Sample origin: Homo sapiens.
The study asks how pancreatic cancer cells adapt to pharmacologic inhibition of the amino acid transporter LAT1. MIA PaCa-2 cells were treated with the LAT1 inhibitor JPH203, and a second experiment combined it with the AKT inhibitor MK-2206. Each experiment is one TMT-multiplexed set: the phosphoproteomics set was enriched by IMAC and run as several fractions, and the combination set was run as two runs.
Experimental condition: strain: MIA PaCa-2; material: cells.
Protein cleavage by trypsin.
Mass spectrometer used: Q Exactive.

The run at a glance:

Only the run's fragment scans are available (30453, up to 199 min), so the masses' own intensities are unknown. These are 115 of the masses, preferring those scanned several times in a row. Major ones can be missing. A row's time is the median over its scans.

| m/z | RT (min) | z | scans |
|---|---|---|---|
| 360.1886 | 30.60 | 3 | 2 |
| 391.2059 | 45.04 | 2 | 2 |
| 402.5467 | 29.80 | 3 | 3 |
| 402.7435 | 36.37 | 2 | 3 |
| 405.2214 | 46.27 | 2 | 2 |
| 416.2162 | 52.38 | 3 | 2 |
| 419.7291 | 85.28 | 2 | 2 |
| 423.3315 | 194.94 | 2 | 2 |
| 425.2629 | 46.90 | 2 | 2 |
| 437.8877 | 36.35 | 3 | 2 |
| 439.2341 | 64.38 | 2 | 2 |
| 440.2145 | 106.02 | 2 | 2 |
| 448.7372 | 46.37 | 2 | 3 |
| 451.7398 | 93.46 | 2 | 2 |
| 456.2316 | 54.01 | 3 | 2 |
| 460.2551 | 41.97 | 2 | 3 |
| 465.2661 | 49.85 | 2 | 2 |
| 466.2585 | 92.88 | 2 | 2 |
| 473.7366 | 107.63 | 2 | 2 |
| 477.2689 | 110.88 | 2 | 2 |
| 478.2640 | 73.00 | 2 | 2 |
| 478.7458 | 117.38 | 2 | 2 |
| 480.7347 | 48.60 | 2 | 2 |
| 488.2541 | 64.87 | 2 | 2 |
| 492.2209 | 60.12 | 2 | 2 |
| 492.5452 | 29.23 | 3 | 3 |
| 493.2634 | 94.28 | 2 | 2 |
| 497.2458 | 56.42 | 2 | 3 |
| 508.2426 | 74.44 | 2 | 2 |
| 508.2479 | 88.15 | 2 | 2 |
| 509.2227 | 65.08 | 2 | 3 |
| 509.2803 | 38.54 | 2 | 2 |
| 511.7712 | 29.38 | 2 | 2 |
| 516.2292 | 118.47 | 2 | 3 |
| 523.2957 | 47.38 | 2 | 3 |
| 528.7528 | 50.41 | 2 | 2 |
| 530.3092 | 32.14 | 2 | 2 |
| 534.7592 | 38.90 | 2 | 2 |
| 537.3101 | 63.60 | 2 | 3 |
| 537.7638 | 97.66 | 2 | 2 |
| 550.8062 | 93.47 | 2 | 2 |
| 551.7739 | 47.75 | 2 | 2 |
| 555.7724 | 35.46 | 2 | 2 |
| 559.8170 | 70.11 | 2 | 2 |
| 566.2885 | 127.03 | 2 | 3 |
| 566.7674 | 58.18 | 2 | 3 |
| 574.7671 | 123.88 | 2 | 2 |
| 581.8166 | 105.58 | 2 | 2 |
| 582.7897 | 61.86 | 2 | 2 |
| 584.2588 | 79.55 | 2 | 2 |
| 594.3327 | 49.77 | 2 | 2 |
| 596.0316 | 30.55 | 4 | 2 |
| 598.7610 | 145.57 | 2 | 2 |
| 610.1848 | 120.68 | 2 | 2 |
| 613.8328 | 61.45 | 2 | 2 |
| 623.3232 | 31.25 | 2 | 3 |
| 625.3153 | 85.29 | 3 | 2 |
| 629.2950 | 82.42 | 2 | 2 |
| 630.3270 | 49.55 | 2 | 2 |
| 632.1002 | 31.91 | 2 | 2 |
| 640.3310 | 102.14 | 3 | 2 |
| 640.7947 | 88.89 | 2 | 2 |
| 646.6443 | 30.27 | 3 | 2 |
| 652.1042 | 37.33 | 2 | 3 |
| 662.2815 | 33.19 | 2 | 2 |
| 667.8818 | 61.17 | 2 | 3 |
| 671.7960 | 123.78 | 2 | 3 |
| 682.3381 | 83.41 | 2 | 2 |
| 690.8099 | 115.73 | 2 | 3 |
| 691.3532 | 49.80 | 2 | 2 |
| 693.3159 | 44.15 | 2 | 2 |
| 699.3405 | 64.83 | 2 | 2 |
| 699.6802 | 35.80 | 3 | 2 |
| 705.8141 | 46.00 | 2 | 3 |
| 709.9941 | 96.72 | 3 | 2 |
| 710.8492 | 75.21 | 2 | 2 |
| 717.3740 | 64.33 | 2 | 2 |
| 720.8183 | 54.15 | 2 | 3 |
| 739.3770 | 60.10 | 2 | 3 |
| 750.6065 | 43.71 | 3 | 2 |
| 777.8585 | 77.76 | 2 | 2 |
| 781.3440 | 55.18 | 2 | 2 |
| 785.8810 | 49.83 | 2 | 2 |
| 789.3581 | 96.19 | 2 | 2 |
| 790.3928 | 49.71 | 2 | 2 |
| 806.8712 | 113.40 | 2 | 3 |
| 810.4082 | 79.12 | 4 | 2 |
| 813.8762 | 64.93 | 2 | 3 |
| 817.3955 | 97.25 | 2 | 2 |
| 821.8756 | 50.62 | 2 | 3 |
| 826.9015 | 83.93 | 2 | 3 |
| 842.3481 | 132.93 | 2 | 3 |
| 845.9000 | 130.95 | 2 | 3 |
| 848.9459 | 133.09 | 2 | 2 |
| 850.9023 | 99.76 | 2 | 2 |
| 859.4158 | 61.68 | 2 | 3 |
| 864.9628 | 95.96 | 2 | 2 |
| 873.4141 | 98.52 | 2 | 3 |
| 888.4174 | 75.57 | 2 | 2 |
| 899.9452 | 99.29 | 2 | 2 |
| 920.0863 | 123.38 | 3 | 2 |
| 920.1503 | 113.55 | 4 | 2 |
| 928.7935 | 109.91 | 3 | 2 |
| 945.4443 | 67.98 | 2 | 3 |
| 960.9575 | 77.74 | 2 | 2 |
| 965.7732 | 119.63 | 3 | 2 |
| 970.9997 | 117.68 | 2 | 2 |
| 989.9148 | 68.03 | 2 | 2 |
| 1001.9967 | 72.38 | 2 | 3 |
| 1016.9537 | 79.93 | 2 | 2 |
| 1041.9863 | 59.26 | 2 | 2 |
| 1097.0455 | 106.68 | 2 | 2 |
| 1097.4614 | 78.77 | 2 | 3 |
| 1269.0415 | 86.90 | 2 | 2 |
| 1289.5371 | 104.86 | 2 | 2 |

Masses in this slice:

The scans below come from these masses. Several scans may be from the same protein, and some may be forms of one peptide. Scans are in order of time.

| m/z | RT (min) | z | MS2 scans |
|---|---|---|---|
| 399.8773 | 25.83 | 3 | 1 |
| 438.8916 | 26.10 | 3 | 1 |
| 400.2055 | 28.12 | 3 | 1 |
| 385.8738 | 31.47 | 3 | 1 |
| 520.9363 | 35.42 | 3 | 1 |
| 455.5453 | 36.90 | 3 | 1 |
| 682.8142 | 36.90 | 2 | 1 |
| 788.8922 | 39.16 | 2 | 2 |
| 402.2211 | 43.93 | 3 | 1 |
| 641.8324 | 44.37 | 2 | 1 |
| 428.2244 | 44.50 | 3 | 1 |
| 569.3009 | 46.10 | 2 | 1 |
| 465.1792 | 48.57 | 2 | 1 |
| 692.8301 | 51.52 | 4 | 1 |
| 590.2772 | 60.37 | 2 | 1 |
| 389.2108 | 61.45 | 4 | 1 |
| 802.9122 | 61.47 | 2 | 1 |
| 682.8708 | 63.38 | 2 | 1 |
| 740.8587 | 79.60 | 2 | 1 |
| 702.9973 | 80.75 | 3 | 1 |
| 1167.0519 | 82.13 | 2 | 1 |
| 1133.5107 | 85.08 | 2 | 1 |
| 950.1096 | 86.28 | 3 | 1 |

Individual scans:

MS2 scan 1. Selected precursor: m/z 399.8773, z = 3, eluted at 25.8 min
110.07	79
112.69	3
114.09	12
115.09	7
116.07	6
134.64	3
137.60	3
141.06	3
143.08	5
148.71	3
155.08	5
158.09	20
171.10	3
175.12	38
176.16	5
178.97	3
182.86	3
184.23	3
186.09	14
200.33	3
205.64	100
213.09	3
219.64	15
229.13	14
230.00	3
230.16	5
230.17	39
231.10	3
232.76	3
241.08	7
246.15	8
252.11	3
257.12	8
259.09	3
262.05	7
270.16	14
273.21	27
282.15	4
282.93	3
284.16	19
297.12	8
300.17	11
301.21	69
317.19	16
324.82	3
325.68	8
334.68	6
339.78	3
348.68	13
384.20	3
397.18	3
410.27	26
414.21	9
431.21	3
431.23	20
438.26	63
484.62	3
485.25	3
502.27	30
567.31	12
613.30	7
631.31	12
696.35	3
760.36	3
Candidate: (+229.16)-AHEEANAAR
Reliability: 0.99
Source protein: U4/U6 small nuclear ribonucleoprotein Prp3 (PRPF3, O43395)
Peak annotations:
* 110.07 = imm. H
* 115.09 = internal AA-CO
* 143.08 = internal AA
* 158.09 = y1-NH3
* 175.12 = y1
* 186.09 = internal AN
* 219.64 = b2^2
* 229.13 = y2-NH3
* 230.17 = whole tag
* 231.10 = internal EE-CO
* 241.08 = internal EE-H2O
* 246.15 = y2
* 257.12 = internal ANA
* 259.09 = internal EE
* 273.21 = a1
* 284.16 = b3^2
* 300.17 = y3-NH3
* 301.21 = b1
* 317.19 = y3
* 348.68 = b4^2
* 384.20 = b5^2
* 410.27 = a2
* 414.21 = y4-NH3
* 431.23 = y4
* 438.26 = b2
* 485.25 = y5-NH3
* 502.27 = y5
* 567.31 = b3
* 613.30 = y6-H2O
* 631.31 = y6
* 696.35 = b4
* 760.36 = y7

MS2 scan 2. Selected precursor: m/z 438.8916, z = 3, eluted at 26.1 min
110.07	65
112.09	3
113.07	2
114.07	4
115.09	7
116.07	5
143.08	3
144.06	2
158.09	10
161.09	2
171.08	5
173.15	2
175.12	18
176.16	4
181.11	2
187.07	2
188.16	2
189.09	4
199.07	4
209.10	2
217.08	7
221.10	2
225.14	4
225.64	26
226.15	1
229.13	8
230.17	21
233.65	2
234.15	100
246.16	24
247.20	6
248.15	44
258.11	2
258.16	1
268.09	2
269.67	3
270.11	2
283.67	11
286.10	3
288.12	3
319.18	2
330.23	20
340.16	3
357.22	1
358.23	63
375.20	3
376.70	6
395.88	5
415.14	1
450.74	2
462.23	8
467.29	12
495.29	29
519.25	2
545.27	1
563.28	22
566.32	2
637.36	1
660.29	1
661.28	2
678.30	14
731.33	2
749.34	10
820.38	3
Candidate: (+229.16)-QHAADTSEAR
Reliability: 0.99
Source protein: SPATS2-like protein (SPATS2L, Q9NUQ6)
Peak annotations:
* 110.07 = imm. H
* 112.09 = imm. R-NH3
* 115.09 = internal AA-CO
* 143.08 = internal AA
* 158.09 = y1-NH3
* 161.09 = internal TS-CO
* 171.08 = internal TS-H2O
* 175.12 = y1
* 181.11 = internal HA-CO
* 187.07 = internal AD
* 189.09 = internal TS
* 199.07 = internal DT-H2O
* 209.10 = internal HA
* 217.08 = internal DT
* 229.13 = y2-NH3
* 230.17 = whole tag
* 246.16 = y2
* 248.15 = b2^2
* 258.11 = internal AAD
* 270.11 = internal ADT-H2O
* 283.67 = b3^2
* 288.12 = internal ADT
* 319.18 = b4^2
* 330.23 = a1
* 358.23 = b1
* 375.20 = y3
* 376.70 = b5^2
* 462.23 = y4
* 467.29 = a2
* 495.29 = b2
* 545.27 = y5-H2O
* 563.28 = y5
* 566.32 = b3
* 637.36 = b4
* 660.29 = y6-H2O
* 661.28 = y6-NH3
* 678.30 = y6
* 731.33 = y7-H2O
* 749.34 = y7
* 820.38 = y8

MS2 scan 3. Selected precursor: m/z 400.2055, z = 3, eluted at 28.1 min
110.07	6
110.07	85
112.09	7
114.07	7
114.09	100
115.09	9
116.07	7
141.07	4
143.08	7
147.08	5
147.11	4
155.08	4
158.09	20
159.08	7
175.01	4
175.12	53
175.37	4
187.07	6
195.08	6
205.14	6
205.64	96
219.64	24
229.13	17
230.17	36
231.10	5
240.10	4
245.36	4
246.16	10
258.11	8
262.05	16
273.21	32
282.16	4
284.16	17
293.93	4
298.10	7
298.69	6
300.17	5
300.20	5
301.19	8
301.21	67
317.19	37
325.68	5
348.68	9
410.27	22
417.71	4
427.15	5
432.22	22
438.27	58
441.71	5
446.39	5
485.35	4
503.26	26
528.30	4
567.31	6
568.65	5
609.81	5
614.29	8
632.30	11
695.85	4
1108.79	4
Relative to scan 1, this peptide measures about 0.98 Da heavier. The peaks in common include that scan's b2, b2^2, b3, b3^2, b4^2, y1, y2 and y3. Shifted by that mass: that scan's y4 to 432.22, y5 to 503.26, y6 to 632.30.
Candidate: (+229.16)-AHEEAN(+0.98)AAR
Reliability: 0.99
Source protein: U4/U6 small nuclear ribonucleoprotein Prp3 (PRPF3, O43395)
Peak annotations:
* 110.07 = imm. H
* 112.09 = imm. R-NH3
* 115.09 = internal AA-CO
* 143.08 = internal AA
* 158.09 = y1-NH3
* 159.08 = internal AN(+0.98)-CO
* 175.12 = y1
* 187.07 = internal AN(+0.98)
* 219.64 = b2^2
* 229.13 = y2-NH3
* 230.17 = whole tag
* 246.16 = y2
* 258.11 = internal AN(+0.98)A
* 273.21 = a1
* 284.16 = b3^2
* 300.17 = y3-NH3
* 301.21 = b1
* 317.19 = y3
* 348.68 = b4^2
* 410.27 = a2
* 432.22 = y4
* 438.27 = b2
* 441.71 = b6^2
* 503.26 = y5
* 567.31 = b3
* 614.29 = y6-H2O
* 632.30 = y6

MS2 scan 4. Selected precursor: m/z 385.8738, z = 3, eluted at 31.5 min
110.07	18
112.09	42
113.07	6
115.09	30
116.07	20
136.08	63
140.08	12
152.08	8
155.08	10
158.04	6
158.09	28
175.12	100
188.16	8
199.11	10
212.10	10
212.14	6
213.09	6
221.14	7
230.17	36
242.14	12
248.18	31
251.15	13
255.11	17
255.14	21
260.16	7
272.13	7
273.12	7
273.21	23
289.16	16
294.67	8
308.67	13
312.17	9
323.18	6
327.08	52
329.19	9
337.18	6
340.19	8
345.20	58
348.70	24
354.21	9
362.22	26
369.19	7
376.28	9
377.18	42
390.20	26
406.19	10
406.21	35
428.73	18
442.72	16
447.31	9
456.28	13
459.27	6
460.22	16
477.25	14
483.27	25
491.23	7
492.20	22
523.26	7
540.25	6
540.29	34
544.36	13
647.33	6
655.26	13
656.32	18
Candidate: (+229.16)-N(+0.98)DRGPGGPR
Reliability: 0.99
Source protein: Ras GTPase-activating protein-binding protein 2 (G3BP2, Q9UN86)
Peak annotations:
* 112.09 = imm. R-NH3
* 158.09 = y1-NH3
* 175.12 = y1
* 212.10 = internal GPG
* 230.17 = whole tag
* 242.14 = y5^2
* 255.14 = y2-NH3
* 308.67 = b3^2
* 312.17 = y3-NH3
* 329.19 = y3
* 337.18 = b4^2
* 340.19 = y7-NH3^2
* 345.20 = b1
* 348.70 = y7^2
* 369.19 = y4-NH3
* 406.21 = y8^2
* 442.72 = b7^2
* 460.22 = b2
* 483.27 = y5
* 523.26 = y6-NH3
* 540.29 = y6
* 656.32 = b4-NH3

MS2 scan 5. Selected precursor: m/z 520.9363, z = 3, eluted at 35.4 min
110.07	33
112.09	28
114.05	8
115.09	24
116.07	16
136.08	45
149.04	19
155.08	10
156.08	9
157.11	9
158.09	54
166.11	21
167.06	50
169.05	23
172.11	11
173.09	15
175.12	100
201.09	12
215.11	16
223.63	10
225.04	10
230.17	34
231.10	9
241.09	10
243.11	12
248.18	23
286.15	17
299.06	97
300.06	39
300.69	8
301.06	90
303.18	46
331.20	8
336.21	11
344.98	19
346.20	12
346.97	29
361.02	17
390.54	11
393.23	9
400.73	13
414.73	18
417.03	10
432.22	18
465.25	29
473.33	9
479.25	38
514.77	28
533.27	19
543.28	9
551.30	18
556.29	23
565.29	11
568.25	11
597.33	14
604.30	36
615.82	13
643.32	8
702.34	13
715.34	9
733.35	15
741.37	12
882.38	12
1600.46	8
Candidate: (+229.16)-GR(+14.02)GGGAEEATEAGR
Reliability: 0.20
Also possible: (+229.16)-GRGGGAE(+14.02)EATEAGR, probability 0.15
Source protein: Gamma-taxilin (TXLNG, Q9NUQ3), if the peptide is right
Peak annotations, assuming the first:
* 112.09 = imm. R-NH3
* 157.11 = y1-H2O
* 158.09 = y1-NH3
* 175.12 = y1
* 215.11 = y2-NH3
* 230.17 = whole tag
* 243.11 = internal GGGA
* 286.15 = y3-NH3
* 303.18 = y3
* 414.73 = b7^2
* 432.22 = y4
* 479.25 = b8^2
* 514.77 = b9^2
* 533.27 = y5
* 556.29 = b10-H2O^2
* 565.29 = b10^2
* 604.30 = y6
* 715.34 = y7-H2O
* 733.35 = y7

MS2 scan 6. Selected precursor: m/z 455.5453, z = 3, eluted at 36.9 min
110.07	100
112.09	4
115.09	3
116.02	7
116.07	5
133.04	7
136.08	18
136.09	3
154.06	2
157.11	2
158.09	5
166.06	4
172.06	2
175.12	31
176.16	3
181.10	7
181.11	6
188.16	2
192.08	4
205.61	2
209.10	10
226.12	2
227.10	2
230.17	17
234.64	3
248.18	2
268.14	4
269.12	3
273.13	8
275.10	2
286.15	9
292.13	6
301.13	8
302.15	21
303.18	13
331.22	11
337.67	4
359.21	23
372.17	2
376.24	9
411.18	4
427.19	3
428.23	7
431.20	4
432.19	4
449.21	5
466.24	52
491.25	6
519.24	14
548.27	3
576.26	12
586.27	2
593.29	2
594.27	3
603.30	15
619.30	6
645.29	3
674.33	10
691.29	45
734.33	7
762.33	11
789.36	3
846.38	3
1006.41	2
Candidate: (+229.16)-EC(+57.02)GN(+0.98)AHYQR
Reliability: 0.99
Source protein: Peptidyl-prolyl cis-trans isomerase FKBP8 (FKBP8, Q14318)
Peak annotations:
* 110.07 = imm. H
* 112.09 = imm. R-NH3
* 133.04 = imm. C(cam)
* 136.08 = imm. Y
* 157.11 = y1-H2O
* 158.09 = y1-NH3
* 175.12 = y1
* 181.11 = internal AH-CO
* 209.10 = internal AH
* 230.17 = whole tag
* 273.13 = internal HY-CO
* 286.15 = y2-NH3
* 292.13 = internal YQ
* 301.13 = internal HY
* 302.15 = y4^2
* 303.18 = y2
* 331.22 = a1
* 337.67 = y5^2
* 359.21 = b1
* 372.17 = internal AHY
* 449.21 = y3-NH3
* 466.24 = y3
* 491.25 = a2
* 519.24 = b2
* 548.27 = a3
* 576.26 = b3
* 586.27 = y4-NH3
* 603.30 = y4
* 674.33 = y5
* 691.29 = b4
* 734.33 = a5
* 762.33 = b5
* 789.36 = y6
* 846.38 = y7
* 1006.41 = y8

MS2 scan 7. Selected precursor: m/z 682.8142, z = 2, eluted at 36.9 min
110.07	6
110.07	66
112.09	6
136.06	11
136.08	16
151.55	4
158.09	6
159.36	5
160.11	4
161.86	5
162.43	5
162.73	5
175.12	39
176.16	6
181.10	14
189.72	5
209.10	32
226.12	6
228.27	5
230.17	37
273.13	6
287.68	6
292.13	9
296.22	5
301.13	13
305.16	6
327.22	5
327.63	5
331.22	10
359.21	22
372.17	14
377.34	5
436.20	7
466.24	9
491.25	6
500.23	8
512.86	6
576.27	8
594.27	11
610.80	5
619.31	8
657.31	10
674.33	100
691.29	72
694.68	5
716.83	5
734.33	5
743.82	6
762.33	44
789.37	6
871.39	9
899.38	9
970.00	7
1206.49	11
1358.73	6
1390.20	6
Same neutral mass as scan 6, at another charge and at about the same time. The peaks in common include that scan's b1, b3, b4, b5, y1, y3, y5 and y6.
Candidate: (+229.16)-EC(+57.02)GN(+0.98)AHYQR
Reliability: 0.99
Source protein: Peptidyl-prolyl cis-trans isomerase FKBP8 (FKBP8, Q14318)
Peak annotations:
* 110.07 = imm. H
* 112.09 = imm. R-NH3
* 136.08 = imm. Y
* 158.09 = y1-NH3
* 175.12 = y1
* 209.10 = internal AH
* 230.17 = whole tag
* 273.13 = internal HY-CO
* 292.13 = internal YQ
* 301.13 = internal HY
* 331.22 = a1
* 359.21 = b1
* 372.17 = internal AHY
* 466.24 = y3
* 491.25 = a2
* 576.27 = b3
* 657.31 = y5-NH3
* 674.33 = y5
* 691.29 = b4
* 734.33 = a5
* 762.33 = b5
* 789.37 = y6
* 871.39 = a6
* 899.38 = b6

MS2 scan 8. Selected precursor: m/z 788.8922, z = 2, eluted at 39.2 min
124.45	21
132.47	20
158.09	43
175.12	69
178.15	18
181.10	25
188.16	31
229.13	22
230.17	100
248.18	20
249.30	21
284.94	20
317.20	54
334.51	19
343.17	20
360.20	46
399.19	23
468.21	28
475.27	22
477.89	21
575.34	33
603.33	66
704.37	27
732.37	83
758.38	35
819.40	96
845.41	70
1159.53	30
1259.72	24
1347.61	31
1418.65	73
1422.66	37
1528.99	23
Candidate: (+229.16)-STGQESPTAENAR
Reliability: 0.99
Source protein: Ribosomal biogenesis protein LAS1L (LAS1L, Q9Y4W2)
Peak annotations:
* 158.09 = y1-NH3
* 175.12 = y1
* 229.13 = y2-NH3
* 230.17 = whole tag
* 317.20 = b1
* 343.17 = y3-NH3
* 360.20 = y3
* 399.19 = internal PTAE
* 475.27 = b3
* 575.34 = a4
* 603.33 = b4
* 704.37 = a5
* 732.37 = b5
* 758.38 = y7
* 819.40 = b6
* 845.41 = y8
* 1159.53 = y11

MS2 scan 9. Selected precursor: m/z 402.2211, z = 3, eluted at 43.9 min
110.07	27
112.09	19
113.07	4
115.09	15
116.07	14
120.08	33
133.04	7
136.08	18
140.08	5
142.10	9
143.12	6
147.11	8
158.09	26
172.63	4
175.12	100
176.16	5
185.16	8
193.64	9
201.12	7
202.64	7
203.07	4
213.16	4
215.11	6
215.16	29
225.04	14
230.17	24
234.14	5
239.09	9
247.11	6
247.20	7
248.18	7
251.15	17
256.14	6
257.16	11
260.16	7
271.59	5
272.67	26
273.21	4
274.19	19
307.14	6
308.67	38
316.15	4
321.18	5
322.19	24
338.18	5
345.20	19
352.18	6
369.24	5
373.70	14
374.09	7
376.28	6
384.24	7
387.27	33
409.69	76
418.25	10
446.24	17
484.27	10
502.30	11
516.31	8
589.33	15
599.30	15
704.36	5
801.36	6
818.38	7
Candidate: (+229.16)-RDDSDLVR
Reliability: 0.99
Source protein: Sister chromatid cohesion protein PDS5 homolog B (PDS5B, Q9NTI5)
Peak annotations:
* 112.09 = imm. R-NH3
* 158.09 = y1-NH3
* 175.12 = y1
* 185.16 = internal LV-CO
* 193.64 = b1^2
* 203.07 = internal DS
* 213.16 = internal LV
* 230.17 = whole tag
* 251.15 = b2^2
* 257.16 = y2-NH3
* 274.19 = y2
* 308.67 = b3^2
* 316.15 = internal SDL
* 352.18 = b4^2
* 387.27 = y3
* 409.69 = b5^2
* 484.27 = b2-NH3
* 502.30 = y4
* 589.33 = y5
* 599.30 = b3-NH3
* 704.36 = y6
* 801.36 = b5-NH3
* 818.38 = b5

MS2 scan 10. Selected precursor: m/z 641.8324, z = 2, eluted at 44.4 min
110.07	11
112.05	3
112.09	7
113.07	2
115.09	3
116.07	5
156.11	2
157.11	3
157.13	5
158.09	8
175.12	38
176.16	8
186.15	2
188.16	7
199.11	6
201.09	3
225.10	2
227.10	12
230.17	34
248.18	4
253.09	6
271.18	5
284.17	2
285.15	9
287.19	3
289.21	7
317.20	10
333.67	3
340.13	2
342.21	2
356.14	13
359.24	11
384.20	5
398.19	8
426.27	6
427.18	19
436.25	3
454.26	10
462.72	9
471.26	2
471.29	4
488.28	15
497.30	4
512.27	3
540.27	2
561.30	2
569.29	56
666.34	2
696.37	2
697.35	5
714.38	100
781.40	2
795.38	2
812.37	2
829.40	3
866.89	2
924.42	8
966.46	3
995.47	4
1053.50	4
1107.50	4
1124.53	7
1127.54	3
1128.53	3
Candidate: (+229.16)-SHDPEEAIR
Reliability: 0.99
Source protein: Sister chromatid cohesion protein PDS5 homolog B (PDS5B, Q9NTI5) (or a close relative)
Peak annotations:
* 110.07 = imm. H
* 112.09 = imm. R-NH3
* 157.11 = y1-H2O
* 158.09 = y1-NH3
* 175.12 = y1
* 199.11 = internal PE-CO
* 201.09 = internal EA
* 225.10 = internal HD-CO
* 227.10 = internal PE
* 230.17 = whole tag
* 253.09 = internal HD
* 271.18 = y2-NH3
* 289.21 = a1
* 317.20 = b1
* 333.67 = b4^2
* 342.21 = y3-NH3
* 356.14 = internal PEE
* 359.24 = y3
* 398.19 = b5^2
* 426.27 = a2
* 427.18 = internal PEEA
* 436.25 = b2-H2O
* 454.26 = b2
* 462.72 = b6^2
* 471.26 = y4-NH3
* 488.28 = y4
* 540.27 = internal PEEAI
* 569.29 = b3
* 666.34 = b4
* 696.37 = y6-H2O
* 697.35 = y6-NH3
* 714.38 = y6
* 795.38 = b5
* 812.37 = y7-NH3
* 829.40 = y7
* 924.42 = b6
* 966.46 = y8
* 995.47 = b7

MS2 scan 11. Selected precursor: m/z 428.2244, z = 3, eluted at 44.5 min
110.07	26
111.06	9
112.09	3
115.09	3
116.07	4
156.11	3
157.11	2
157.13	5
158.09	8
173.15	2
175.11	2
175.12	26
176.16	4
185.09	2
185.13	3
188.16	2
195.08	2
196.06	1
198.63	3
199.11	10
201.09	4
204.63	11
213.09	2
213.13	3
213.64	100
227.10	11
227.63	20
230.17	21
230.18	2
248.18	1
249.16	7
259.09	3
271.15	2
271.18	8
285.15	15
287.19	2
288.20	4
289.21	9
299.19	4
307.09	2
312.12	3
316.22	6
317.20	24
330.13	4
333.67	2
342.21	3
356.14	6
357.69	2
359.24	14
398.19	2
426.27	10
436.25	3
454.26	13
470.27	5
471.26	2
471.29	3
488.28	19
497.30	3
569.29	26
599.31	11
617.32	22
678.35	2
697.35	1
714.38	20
Same neutral mass as scan 10, in a different charge state and at about the same time. Recurring here: scan 10's b2, b3, b4^2, b5^2, y1, y3, y4 and y6.
Candidate: (+229.16)-SHDPEEAIR
Reliability: 0.99
Source protein: Sister chromatid cohesion protein PDS5 homolog B (PDS5B, Q9NTI5) (or a close relative)
Peak annotations:
* 110.07 = imm. H
* 112.09 = imm. R-NH3
* 157.11 = y1-H2O
* 157.13 = internal AI-CO
* 158.09 = y1-NH3
* 175.12 = y1
* 185.09 = internal DP-CO
* 185.13 = internal AI
* 199.11 = internal PE-CO
* 201.09 = internal EA
* 213.09 = internal DP
* 227.10 = internal PE
* 227.63 = b2^2
* 230.17 = whole tag
* 259.09 = internal EE
* 271.18 = y2-NH3
* 285.15 = b3^2
* 288.20 = y2
* 289.21 = a1
* 312.12 = internal EEA-H2O
* 317.20 = b1
* 330.13 = internal EEA
* 333.67 = b4^2
* 342.21 = y3-NH3
* 356.14 = internal PEE
* 357.69 = y6^2
* 359.24 = y3
* 398.19 = b5^2
* 426.27 = a2
* 436.25 = b2-H2O
* 454.26 = b2
* 470.27 = y4-H2O
* 471.26 = y4-NH3
* 488.28 = y4
* 569.29 = b3
* 599.31 = y5-H2O
* 617.32 = y5
* 697.35 = y6-NH3
* 714.38 = y6

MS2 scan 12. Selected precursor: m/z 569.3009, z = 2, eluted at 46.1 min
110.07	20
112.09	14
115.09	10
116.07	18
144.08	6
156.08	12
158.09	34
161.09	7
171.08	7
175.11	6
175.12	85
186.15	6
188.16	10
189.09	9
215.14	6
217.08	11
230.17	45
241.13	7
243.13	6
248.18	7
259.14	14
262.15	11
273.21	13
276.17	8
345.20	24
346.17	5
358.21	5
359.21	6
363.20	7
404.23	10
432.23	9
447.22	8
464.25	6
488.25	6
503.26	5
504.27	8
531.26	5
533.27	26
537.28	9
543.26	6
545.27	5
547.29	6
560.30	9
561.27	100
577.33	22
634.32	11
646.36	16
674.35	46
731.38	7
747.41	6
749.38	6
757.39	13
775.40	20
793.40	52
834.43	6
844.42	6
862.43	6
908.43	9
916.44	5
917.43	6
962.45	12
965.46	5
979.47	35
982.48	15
Candidate: (+229.16)-DSEITSTR
Reliability: 0.99
Source protein: Sarcolemmal membrane-associated protein (SLMAP, Q14BN4)
Peak annotations:
* 112.09 = imm. R-NH3
* 158.09 = y1-NH3
* 161.09 = internal TS-CO
* 171.08 = internal TS-H2O
* 175.12 = y1
* 189.09 = internal TS
* 215.14 = internal IT
* 217.08 = internal SE
* 230.17 = whole tag
* 243.13 = internal EI
* 259.14 = y2-NH3
* 276.17 = y2
* 345.20 = b1
* 346.17 = y3-NH3
* 363.20 = y3
* 404.23 = a2
* 432.23 = b2
* 447.22 = y4-NH3
* 464.25 = y4
* 533.27 = a3
* 543.26 = b3-H2O
* 560.30 = parent-H2O^2
* 561.27 = b3
* 577.33 = y5
* 646.36 = a4
* 674.35 = b4
* 747.41 = a5
* 757.39 = b5-H2O
* 775.40 = b5
* 793.40 = y7
* 844.42 = b6-H2O
* 862.43 = b6

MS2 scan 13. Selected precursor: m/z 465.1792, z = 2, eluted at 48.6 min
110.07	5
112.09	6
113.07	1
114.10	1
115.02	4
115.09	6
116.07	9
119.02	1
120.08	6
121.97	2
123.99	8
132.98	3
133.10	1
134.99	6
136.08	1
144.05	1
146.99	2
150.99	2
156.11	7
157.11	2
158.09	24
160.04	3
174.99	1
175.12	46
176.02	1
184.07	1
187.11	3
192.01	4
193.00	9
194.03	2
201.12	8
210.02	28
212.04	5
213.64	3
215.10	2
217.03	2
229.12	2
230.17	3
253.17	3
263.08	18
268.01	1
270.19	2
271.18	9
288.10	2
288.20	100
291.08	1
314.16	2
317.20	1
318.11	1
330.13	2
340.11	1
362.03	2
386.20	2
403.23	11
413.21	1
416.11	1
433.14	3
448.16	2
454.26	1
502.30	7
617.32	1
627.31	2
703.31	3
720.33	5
Candidate: not identified

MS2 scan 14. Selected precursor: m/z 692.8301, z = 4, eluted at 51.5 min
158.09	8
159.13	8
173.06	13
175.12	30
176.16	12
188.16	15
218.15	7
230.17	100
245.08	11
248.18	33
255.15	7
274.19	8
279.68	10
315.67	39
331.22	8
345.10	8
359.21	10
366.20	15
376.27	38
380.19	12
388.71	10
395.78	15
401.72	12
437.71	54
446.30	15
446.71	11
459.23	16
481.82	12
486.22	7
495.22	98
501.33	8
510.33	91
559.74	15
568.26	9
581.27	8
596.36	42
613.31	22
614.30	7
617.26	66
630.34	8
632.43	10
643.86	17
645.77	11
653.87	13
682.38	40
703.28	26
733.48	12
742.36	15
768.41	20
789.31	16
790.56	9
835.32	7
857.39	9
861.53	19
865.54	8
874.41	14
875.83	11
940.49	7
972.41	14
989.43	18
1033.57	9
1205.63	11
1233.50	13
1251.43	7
Candidate: (+229.16)-ERDEDDEDGDGDGDGATGK(+229.16)K(+229.16)
Reliability: 0.99
Source protein: Methionine aminopeptidase 2 (METAP2, P50579)
Peak annotations:
* 173.06 = internal DG
* 230.17 = whole tag
* 245.08 = internal DE
* 315.67 = b3^2
* 331.22 = a1
* 345.10 = internal DGDG
* 359.21 = b1
* 376.27 = y1
* 380.19 = b4^2
* 395.78 = y3^2
* 437.71 = b5^2
* 446.30 = y4^2
* 481.82 = y5^2
* 486.22 = b6-H2O^2
* 495.22 = b6^2
* 501.33 = y6-H2O^2
* 510.33 = y6^2
* 559.74 = b7^2
* 596.36 = y8^2
* 613.31 = b3-NH3
* 617.26 = b8^2
* 630.34 = b3
* 645.77 = b9^2
* 653.87 = y9^2
* 682.38 = y10^2
* 703.28 = b10^2
* 742.36 = b4-NH3
* 768.41 = y12^2
* 789.31 = b12^2
* 790.56 = y3
* 857.39 = b5-NH3
* 874.41 = b5
* 972.41 = b6-NH3
* 989.43 = b6
* 1233.50 = b8

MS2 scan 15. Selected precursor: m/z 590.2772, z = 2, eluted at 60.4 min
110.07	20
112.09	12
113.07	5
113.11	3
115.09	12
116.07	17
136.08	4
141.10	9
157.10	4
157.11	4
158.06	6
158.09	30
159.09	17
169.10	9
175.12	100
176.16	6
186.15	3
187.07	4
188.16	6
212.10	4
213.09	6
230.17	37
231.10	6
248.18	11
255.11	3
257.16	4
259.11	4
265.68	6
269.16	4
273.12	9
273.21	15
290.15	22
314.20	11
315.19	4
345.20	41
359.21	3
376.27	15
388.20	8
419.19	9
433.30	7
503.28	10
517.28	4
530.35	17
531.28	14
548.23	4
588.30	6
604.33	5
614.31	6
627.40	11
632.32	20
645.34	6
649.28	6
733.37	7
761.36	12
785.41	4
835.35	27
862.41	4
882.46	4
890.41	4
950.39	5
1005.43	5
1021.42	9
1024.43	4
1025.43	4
Candidate: (+229.16)-DWTEEDR
Reliability: 0.99
Source protein: MICAL-like protein 1 (MICALL1, Q8N3F8)
Peak annotations:
* 112.09 = imm. R-NH3
* 157.11 = y1-H2O
* 158.09 = y1-NH3
* 159.09 = imm. W
* 175.12 = y1
* 213.09 = internal TE-H2O
* 230.17 = whole tag
* 231.10 = internal TE
* 273.12 = y2-NH3
* 290.15 = y2
* 345.20 = b1
* 419.19 = y3
* 503.28 = a2
* 531.28 = b2
* 548.23 = y4
* 604.33 = a3
* 614.31 = b3-H2O
* 632.32 = b3
* 649.28 = y5
* 733.37 = a4
* 761.36 = b4
* 835.35 = y6
* 862.41 = a5
* 890.41 = b5
* 1005.43 = b6

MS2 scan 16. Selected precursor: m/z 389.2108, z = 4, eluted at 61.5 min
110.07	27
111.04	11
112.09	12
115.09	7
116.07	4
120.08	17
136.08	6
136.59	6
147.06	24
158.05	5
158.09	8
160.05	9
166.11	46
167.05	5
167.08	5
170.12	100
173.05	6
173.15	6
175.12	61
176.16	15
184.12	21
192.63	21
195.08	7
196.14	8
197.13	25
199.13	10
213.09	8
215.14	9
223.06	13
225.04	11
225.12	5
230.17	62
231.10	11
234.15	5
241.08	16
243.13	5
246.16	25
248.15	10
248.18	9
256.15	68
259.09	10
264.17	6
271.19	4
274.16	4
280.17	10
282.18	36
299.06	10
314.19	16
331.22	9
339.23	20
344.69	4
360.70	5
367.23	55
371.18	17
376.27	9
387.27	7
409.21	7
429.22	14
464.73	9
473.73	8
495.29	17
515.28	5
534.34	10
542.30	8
Candidate: (+229.16)-HQIEEELDRR
Reliability: 0.99
Source protein: Huntingtin (HTT, P42858)
Peak annotations:
* 110.07 = imm. H
* 112.09 = imm. R-NH3
* 158.09 = y1-NH3
* 166.11 = y2^2
* 175.12 = y1
* 184.12 = b1^2
* 230.17 = whole tag
* 248.15 = b2^2
* 280.17 = y4^2
* 314.19 = y2-NH3
* 331.22 = y2
* 339.23 = a1
* 344.69 = y5^2
* 360.70 = b4-NH3^2
* 367.23 = b1
* 409.21 = y6^2
* 429.22 = y3-NH3
* 464.73 = y7-H2O^2
* 473.73 = y7^2
* 495.29 = b2
* 542.30 = y4-NH3

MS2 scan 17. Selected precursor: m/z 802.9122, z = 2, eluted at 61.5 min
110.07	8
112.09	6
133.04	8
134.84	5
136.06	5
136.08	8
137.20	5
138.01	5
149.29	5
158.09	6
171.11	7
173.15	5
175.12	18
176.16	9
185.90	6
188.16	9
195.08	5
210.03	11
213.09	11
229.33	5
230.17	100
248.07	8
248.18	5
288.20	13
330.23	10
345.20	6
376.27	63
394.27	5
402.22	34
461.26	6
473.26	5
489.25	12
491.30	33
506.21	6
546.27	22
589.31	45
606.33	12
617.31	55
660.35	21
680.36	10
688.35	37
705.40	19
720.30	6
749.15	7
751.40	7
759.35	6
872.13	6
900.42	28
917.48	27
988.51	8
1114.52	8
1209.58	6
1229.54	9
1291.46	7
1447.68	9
Candidate: (+229.16)-GDSGAAPDVDDK(+229.16)
Reliability: 0.99
Source protein: TP53-binding protein 1 (TP53BP1, Q12888)
Peak annotations:
* 213.09 = internal PD
* 230.17 = whole tag
* 376.27 = y1
* 402.22 = b2
* 461.26 = a3
* 489.25 = b3
* 491.30 = y2
* 546.27 = b4
* 589.31 = a5
* 606.33 = y3
* 617.31 = b5
* 660.35 = a6
* 688.35 = b6
* 705.40 = y4
* 900.42 = b8
* 917.48 = y6
* 988.51 = y7
* 1114.52 = b10
* 1229.54 = b11

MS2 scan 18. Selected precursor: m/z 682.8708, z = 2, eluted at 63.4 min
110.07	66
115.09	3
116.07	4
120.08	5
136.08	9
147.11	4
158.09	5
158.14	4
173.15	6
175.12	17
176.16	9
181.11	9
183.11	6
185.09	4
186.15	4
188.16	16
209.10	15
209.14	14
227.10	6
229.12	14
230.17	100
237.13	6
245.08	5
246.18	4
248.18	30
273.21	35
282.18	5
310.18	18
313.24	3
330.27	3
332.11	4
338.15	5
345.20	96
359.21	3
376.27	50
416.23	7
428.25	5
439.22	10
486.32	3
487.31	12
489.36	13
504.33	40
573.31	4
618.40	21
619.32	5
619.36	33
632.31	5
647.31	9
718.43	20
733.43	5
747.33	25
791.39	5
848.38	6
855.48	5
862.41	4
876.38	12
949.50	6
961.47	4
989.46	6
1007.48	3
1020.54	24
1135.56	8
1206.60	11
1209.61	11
Candidate: (+229.16)-N(+0.98)ASEDEIK(+229.16)
Reliability: 0.98
Source protein: DnaJ homolog subfamily C member 7 (DNAJC7, Q99615)
Peak annotations:
* 230.17 = whole tag
* 332.11 = internal SED
* 345.20 = b1
* 376.27 = y1
* 416.23 = b2
* 489.36 = y2
* 618.40 = y3
* 632.31 = b4
* 733.43 = y4
* 747.33 = b5
* 848.38 = a6
* 876.38 = b6
* 949.50 = y6
* 961.47 = a7
* 989.46 = b7
* 1020.54 = y7

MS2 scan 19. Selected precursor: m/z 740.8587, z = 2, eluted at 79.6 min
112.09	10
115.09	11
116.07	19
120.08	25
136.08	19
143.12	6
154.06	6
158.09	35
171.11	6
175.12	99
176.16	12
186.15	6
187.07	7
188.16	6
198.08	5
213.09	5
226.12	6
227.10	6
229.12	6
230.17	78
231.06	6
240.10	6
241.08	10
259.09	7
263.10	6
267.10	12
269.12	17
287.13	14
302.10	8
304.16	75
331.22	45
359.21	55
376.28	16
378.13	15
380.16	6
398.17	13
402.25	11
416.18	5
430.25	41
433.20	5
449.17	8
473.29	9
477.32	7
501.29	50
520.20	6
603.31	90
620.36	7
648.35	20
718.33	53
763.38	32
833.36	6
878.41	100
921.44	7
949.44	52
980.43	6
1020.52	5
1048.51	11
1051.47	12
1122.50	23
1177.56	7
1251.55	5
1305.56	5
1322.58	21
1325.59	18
Candidate: (+229.16)-EAAFDDAVEER
Reliability: 0.99
Source protein: Histone-binding protein RBBP4 (RBBP4, Q09028)
Peak annotations:
* 112.09 = imm. R-NH3
* 120.08 = imm. F
* 143.12 = internal AV-CO
* 158.09 = y1-NH3
* 171.11 = internal AV
* 175.12 = y1
* 187.07 = internal DA
* 229.12 = internal VE
* 230.17 = whole tag
* 231.06 = internal DD
* 241.08 = internal EE-H2O
* 259.09 = internal EE
* 263.10 = internal FD
* 287.13 = y2-NH3
* 302.10 = internal DDA
* 304.16 = y2
* 331.22 = a1
* 359.21 = b1
* 378.13 = internal FDD
* 402.25 = a2
* 416.18 = y3-NH3
* 430.25 = b2
* 433.20 = y3
* 449.17 = internal AFDD
* 473.29 = a3
* 501.29 = b3
* 603.31 = y5
* 620.36 = a4
* 648.35 = b4
* 718.33 = y6
* 763.38 = b5
* 833.36 = y7
* 878.41 = b6
* 921.44 = a7
* 949.44 = b7
* 980.43 = y8
* 1020.52 = a8
* 1048.51 = b8
* 1051.47 = y9
* 1122.50 = y10
* 1177.56 = b9

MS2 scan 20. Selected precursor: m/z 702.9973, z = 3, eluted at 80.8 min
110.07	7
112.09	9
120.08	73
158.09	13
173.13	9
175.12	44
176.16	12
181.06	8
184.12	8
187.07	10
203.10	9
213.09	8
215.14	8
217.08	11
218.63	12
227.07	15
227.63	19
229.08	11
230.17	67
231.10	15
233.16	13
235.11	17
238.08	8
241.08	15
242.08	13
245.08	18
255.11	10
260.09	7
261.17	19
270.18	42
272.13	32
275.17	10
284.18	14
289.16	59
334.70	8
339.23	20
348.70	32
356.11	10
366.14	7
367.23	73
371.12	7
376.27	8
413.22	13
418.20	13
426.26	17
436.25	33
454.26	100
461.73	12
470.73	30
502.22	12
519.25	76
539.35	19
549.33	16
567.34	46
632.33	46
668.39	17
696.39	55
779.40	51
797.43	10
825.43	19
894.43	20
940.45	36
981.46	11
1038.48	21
Candidate: (+229.16)-HSLEEDEGSDFITENR
Reliability: 0.99
Source protein: Gamma-taxilin (TXLNG, Q9NUQ3)
Peak annotations:
* 110.07 = imm. H
* 112.09 = imm. R-NH3
* 120.08 = imm. F
* 158.09 = y1-NH3
* 175.12 = y1
* 184.12 = b1^2
* 187.07 = internal EG
* 203.10 = internal TE-CO
* 213.09 = internal TE-H2O
* 215.14 = internal IT
* 217.08 = internal ED-CO
* 218.63 = b2-H2O^2
* 227.07 = internal ED-H2O
* 227.63 = b2^2
* 230.17 = whole tag
* 231.10 = internal TE
* 242.08 = internal GSD-H2O
* 245.08 = internal ED
* 260.09 = internal GSD
* 272.13 = y2-NH3
* 275.17 = b3-H2O^2
* 284.18 = b3^2
* 289.16 = y2
* 339.23 = a1
* 348.70 = b4^2
* 367.23 = b1
* 413.22 = b5^2
* 418.20 = y3
* 426.26 = a2
* 436.25 = b2-H2O
* 454.26 = b2
* 461.73 = b6-H2O^2
* 470.73 = b6^2
* 502.22 = y4-NH3
* 519.25 = y4
* 539.35 = a3
* 549.33 = b3-H2O
* 567.34 = b3
* 632.33 = y5
* 668.39 = a4
* 696.39 = b4
* 779.40 = y6
* 797.43 = a5
* 825.43 = b5
* 894.43 = y7
* 940.45 = b6
* 981.46 = y8
* 1038.48 = y9

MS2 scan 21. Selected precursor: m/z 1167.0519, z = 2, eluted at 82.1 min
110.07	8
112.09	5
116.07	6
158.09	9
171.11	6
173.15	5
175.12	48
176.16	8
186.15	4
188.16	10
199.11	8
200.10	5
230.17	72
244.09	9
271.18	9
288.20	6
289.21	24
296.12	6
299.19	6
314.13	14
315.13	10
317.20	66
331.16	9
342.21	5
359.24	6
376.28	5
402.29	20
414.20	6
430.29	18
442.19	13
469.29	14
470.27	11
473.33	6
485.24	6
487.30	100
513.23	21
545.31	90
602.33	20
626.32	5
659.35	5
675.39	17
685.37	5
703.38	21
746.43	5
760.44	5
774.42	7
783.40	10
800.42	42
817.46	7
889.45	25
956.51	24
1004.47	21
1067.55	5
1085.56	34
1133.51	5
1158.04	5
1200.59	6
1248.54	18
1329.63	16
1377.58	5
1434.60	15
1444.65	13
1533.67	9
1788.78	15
Candidate: (+229.16)-SIDGTADDEDEGVPTDQAIR
Reliability: 0.99
Source protein: Sister chromatid cohesion protein PDS5 homolog B (PDS5B, Q9NTI5)
Peak annotations:
* 112.09 = imm. R-NH3
* 158.09 = y1-NH3
* 171.11 = internal PT-CO
* 175.12 = y1
* 199.11 = internal PT
* 200.10 = internal QA
* 230.17 = whole tag
* 244.09 = internal DQ
* 271.18 = y2-NH3
* 288.20 = y2
* 289.21 = a1
* 296.12 = internal PTD-H2O
* 314.13 = internal PTD
* 315.13 = internal DQA
* 317.20 = b1
* 342.21 = y3-NH3
* 359.24 = y3
* 402.29 = a2
* 430.29 = b2
* 442.19 = internal PTDQ
* 469.29 = y4-H2O
* 470.27 = y4-NH3
* 487.30 = y4
* 513.23 = internal PTDQA
* 545.31 = b3
* 602.33 = b4
* 626.32 = internal PTDQAI
* 675.39 = a5
* 685.37 = b5-H2O
* 703.38 = b5
* 746.43 = a6
* 774.42 = b6
* 783.40 = y7-NH3
* 800.42 = y7
* 889.45 = b7
* 956.51 = y9
* 1004.47 = b8
* 1067.55 = y10-H2O
* 1085.56 = y10
* 1133.51 = b9
* 1158.04 = parent-H2O^2
* 1200.59 = y11
* 1248.54 = b10
* 1329.63 = y12
* 1377.58 = b11
* 1434.60 = b12
* 1444.65 = y13
* 1533.67 = b13
* 1788.78 = y17

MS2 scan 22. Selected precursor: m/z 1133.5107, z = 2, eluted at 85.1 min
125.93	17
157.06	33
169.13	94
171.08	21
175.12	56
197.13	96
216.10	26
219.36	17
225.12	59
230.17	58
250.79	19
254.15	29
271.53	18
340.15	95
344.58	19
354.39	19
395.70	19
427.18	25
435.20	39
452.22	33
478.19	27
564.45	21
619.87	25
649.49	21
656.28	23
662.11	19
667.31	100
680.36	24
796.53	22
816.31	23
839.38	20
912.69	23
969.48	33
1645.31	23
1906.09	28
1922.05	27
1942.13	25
Candidate: unidentified

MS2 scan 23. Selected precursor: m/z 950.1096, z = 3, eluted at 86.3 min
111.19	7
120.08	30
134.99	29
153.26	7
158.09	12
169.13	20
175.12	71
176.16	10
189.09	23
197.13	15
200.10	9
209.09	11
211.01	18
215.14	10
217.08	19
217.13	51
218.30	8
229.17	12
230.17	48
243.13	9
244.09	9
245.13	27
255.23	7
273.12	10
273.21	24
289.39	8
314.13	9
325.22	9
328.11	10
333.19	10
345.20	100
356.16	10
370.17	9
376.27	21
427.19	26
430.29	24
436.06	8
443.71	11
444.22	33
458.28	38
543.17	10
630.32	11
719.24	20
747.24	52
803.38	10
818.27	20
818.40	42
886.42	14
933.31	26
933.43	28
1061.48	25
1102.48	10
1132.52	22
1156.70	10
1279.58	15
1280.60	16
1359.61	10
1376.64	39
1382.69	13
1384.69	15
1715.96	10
Candidate: none found

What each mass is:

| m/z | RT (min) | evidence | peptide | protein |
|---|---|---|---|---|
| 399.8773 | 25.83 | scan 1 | (+229.16)-AHEEANAAR | PRPF3 |
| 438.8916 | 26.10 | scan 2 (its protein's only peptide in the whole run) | (+229.16)-QHAADTSEAR | SPATS2L (rests on one peptide) |
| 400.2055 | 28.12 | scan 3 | (+229.16)-AHEEAN(+0.98)AAR | PRPF3 |
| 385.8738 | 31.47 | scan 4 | (+229.16)-N(+0.98)DRGPGGPR | G3BP2 |
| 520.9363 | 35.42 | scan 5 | (+229.16)-GR(+14.02)GGGAEEATEAGR (only a guess) | TXLNG, if the peptide is right |
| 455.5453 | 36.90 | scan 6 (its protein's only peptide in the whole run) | (+229.16)-EC(+57.02)GN(+0.98)AHYQR | FKBP8 (rests on one peptide) |
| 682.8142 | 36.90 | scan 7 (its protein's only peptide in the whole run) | (+229.16)-EC(+57.02)GN(+0.98)AHYQR | FKBP8 (rests on one peptide) |
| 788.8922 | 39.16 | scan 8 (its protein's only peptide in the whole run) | (+229.16)-STGQESPTAENAR | LAS1L (rests on one peptide) |
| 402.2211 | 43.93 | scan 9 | (+229.16)-RDDSDLVR | PDS5B |
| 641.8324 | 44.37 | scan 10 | (+229.16)-SHDPEEAIR | PDS5B (or a close relative) |
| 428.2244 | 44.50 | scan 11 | (+229.16)-SHDPEEAIR | PDS5B (or a close relative) |
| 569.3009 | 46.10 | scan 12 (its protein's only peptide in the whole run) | (+229.16)-DSEITSTR | SLMAP (rests on one peptide) |
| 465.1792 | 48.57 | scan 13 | no label | - |
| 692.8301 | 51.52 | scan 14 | (+229.16)-ERDEDDEDGDGDGDGATGK(+229.16)K(+229.16) | METAP2 |
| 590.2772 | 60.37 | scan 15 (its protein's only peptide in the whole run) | (+229.16)-DWTEEDR | MICALL1 (rests on one peptide) |
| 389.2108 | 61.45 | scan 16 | (+229.16)-HQIEEELDRR | HTT |
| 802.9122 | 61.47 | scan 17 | (+229.16)-GDSGAAPDVDDK(+229.16) | TP53BP1 |
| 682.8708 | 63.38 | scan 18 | (+229.16)-N(+0.98)ASEDEIK(+229.16) | DNAJC7 |
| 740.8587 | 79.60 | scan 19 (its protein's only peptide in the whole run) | (+229.16)-EAAFDDAVEER | RBBP4 (rests on one peptide) |
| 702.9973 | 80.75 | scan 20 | (+229.16)-HSLEEDEGSDFITENR | TXLNG |
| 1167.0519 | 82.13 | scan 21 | (+229.16)-SIDGTADDEDEGVPTDQAIR | PDS5B |
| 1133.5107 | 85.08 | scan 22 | no label | - |
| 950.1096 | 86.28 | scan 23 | no label | - |

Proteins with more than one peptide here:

- Scans 9, 10, 11 and 21: 3 peptides of Sister chromatid cohesion protein PDS5 homolog B (PDS5B, Q9NTI5). These scans cover residues 359-367, 628-647 and 1201-1208 of its 1447 residues. 1 of the peptides could also come from a close relative.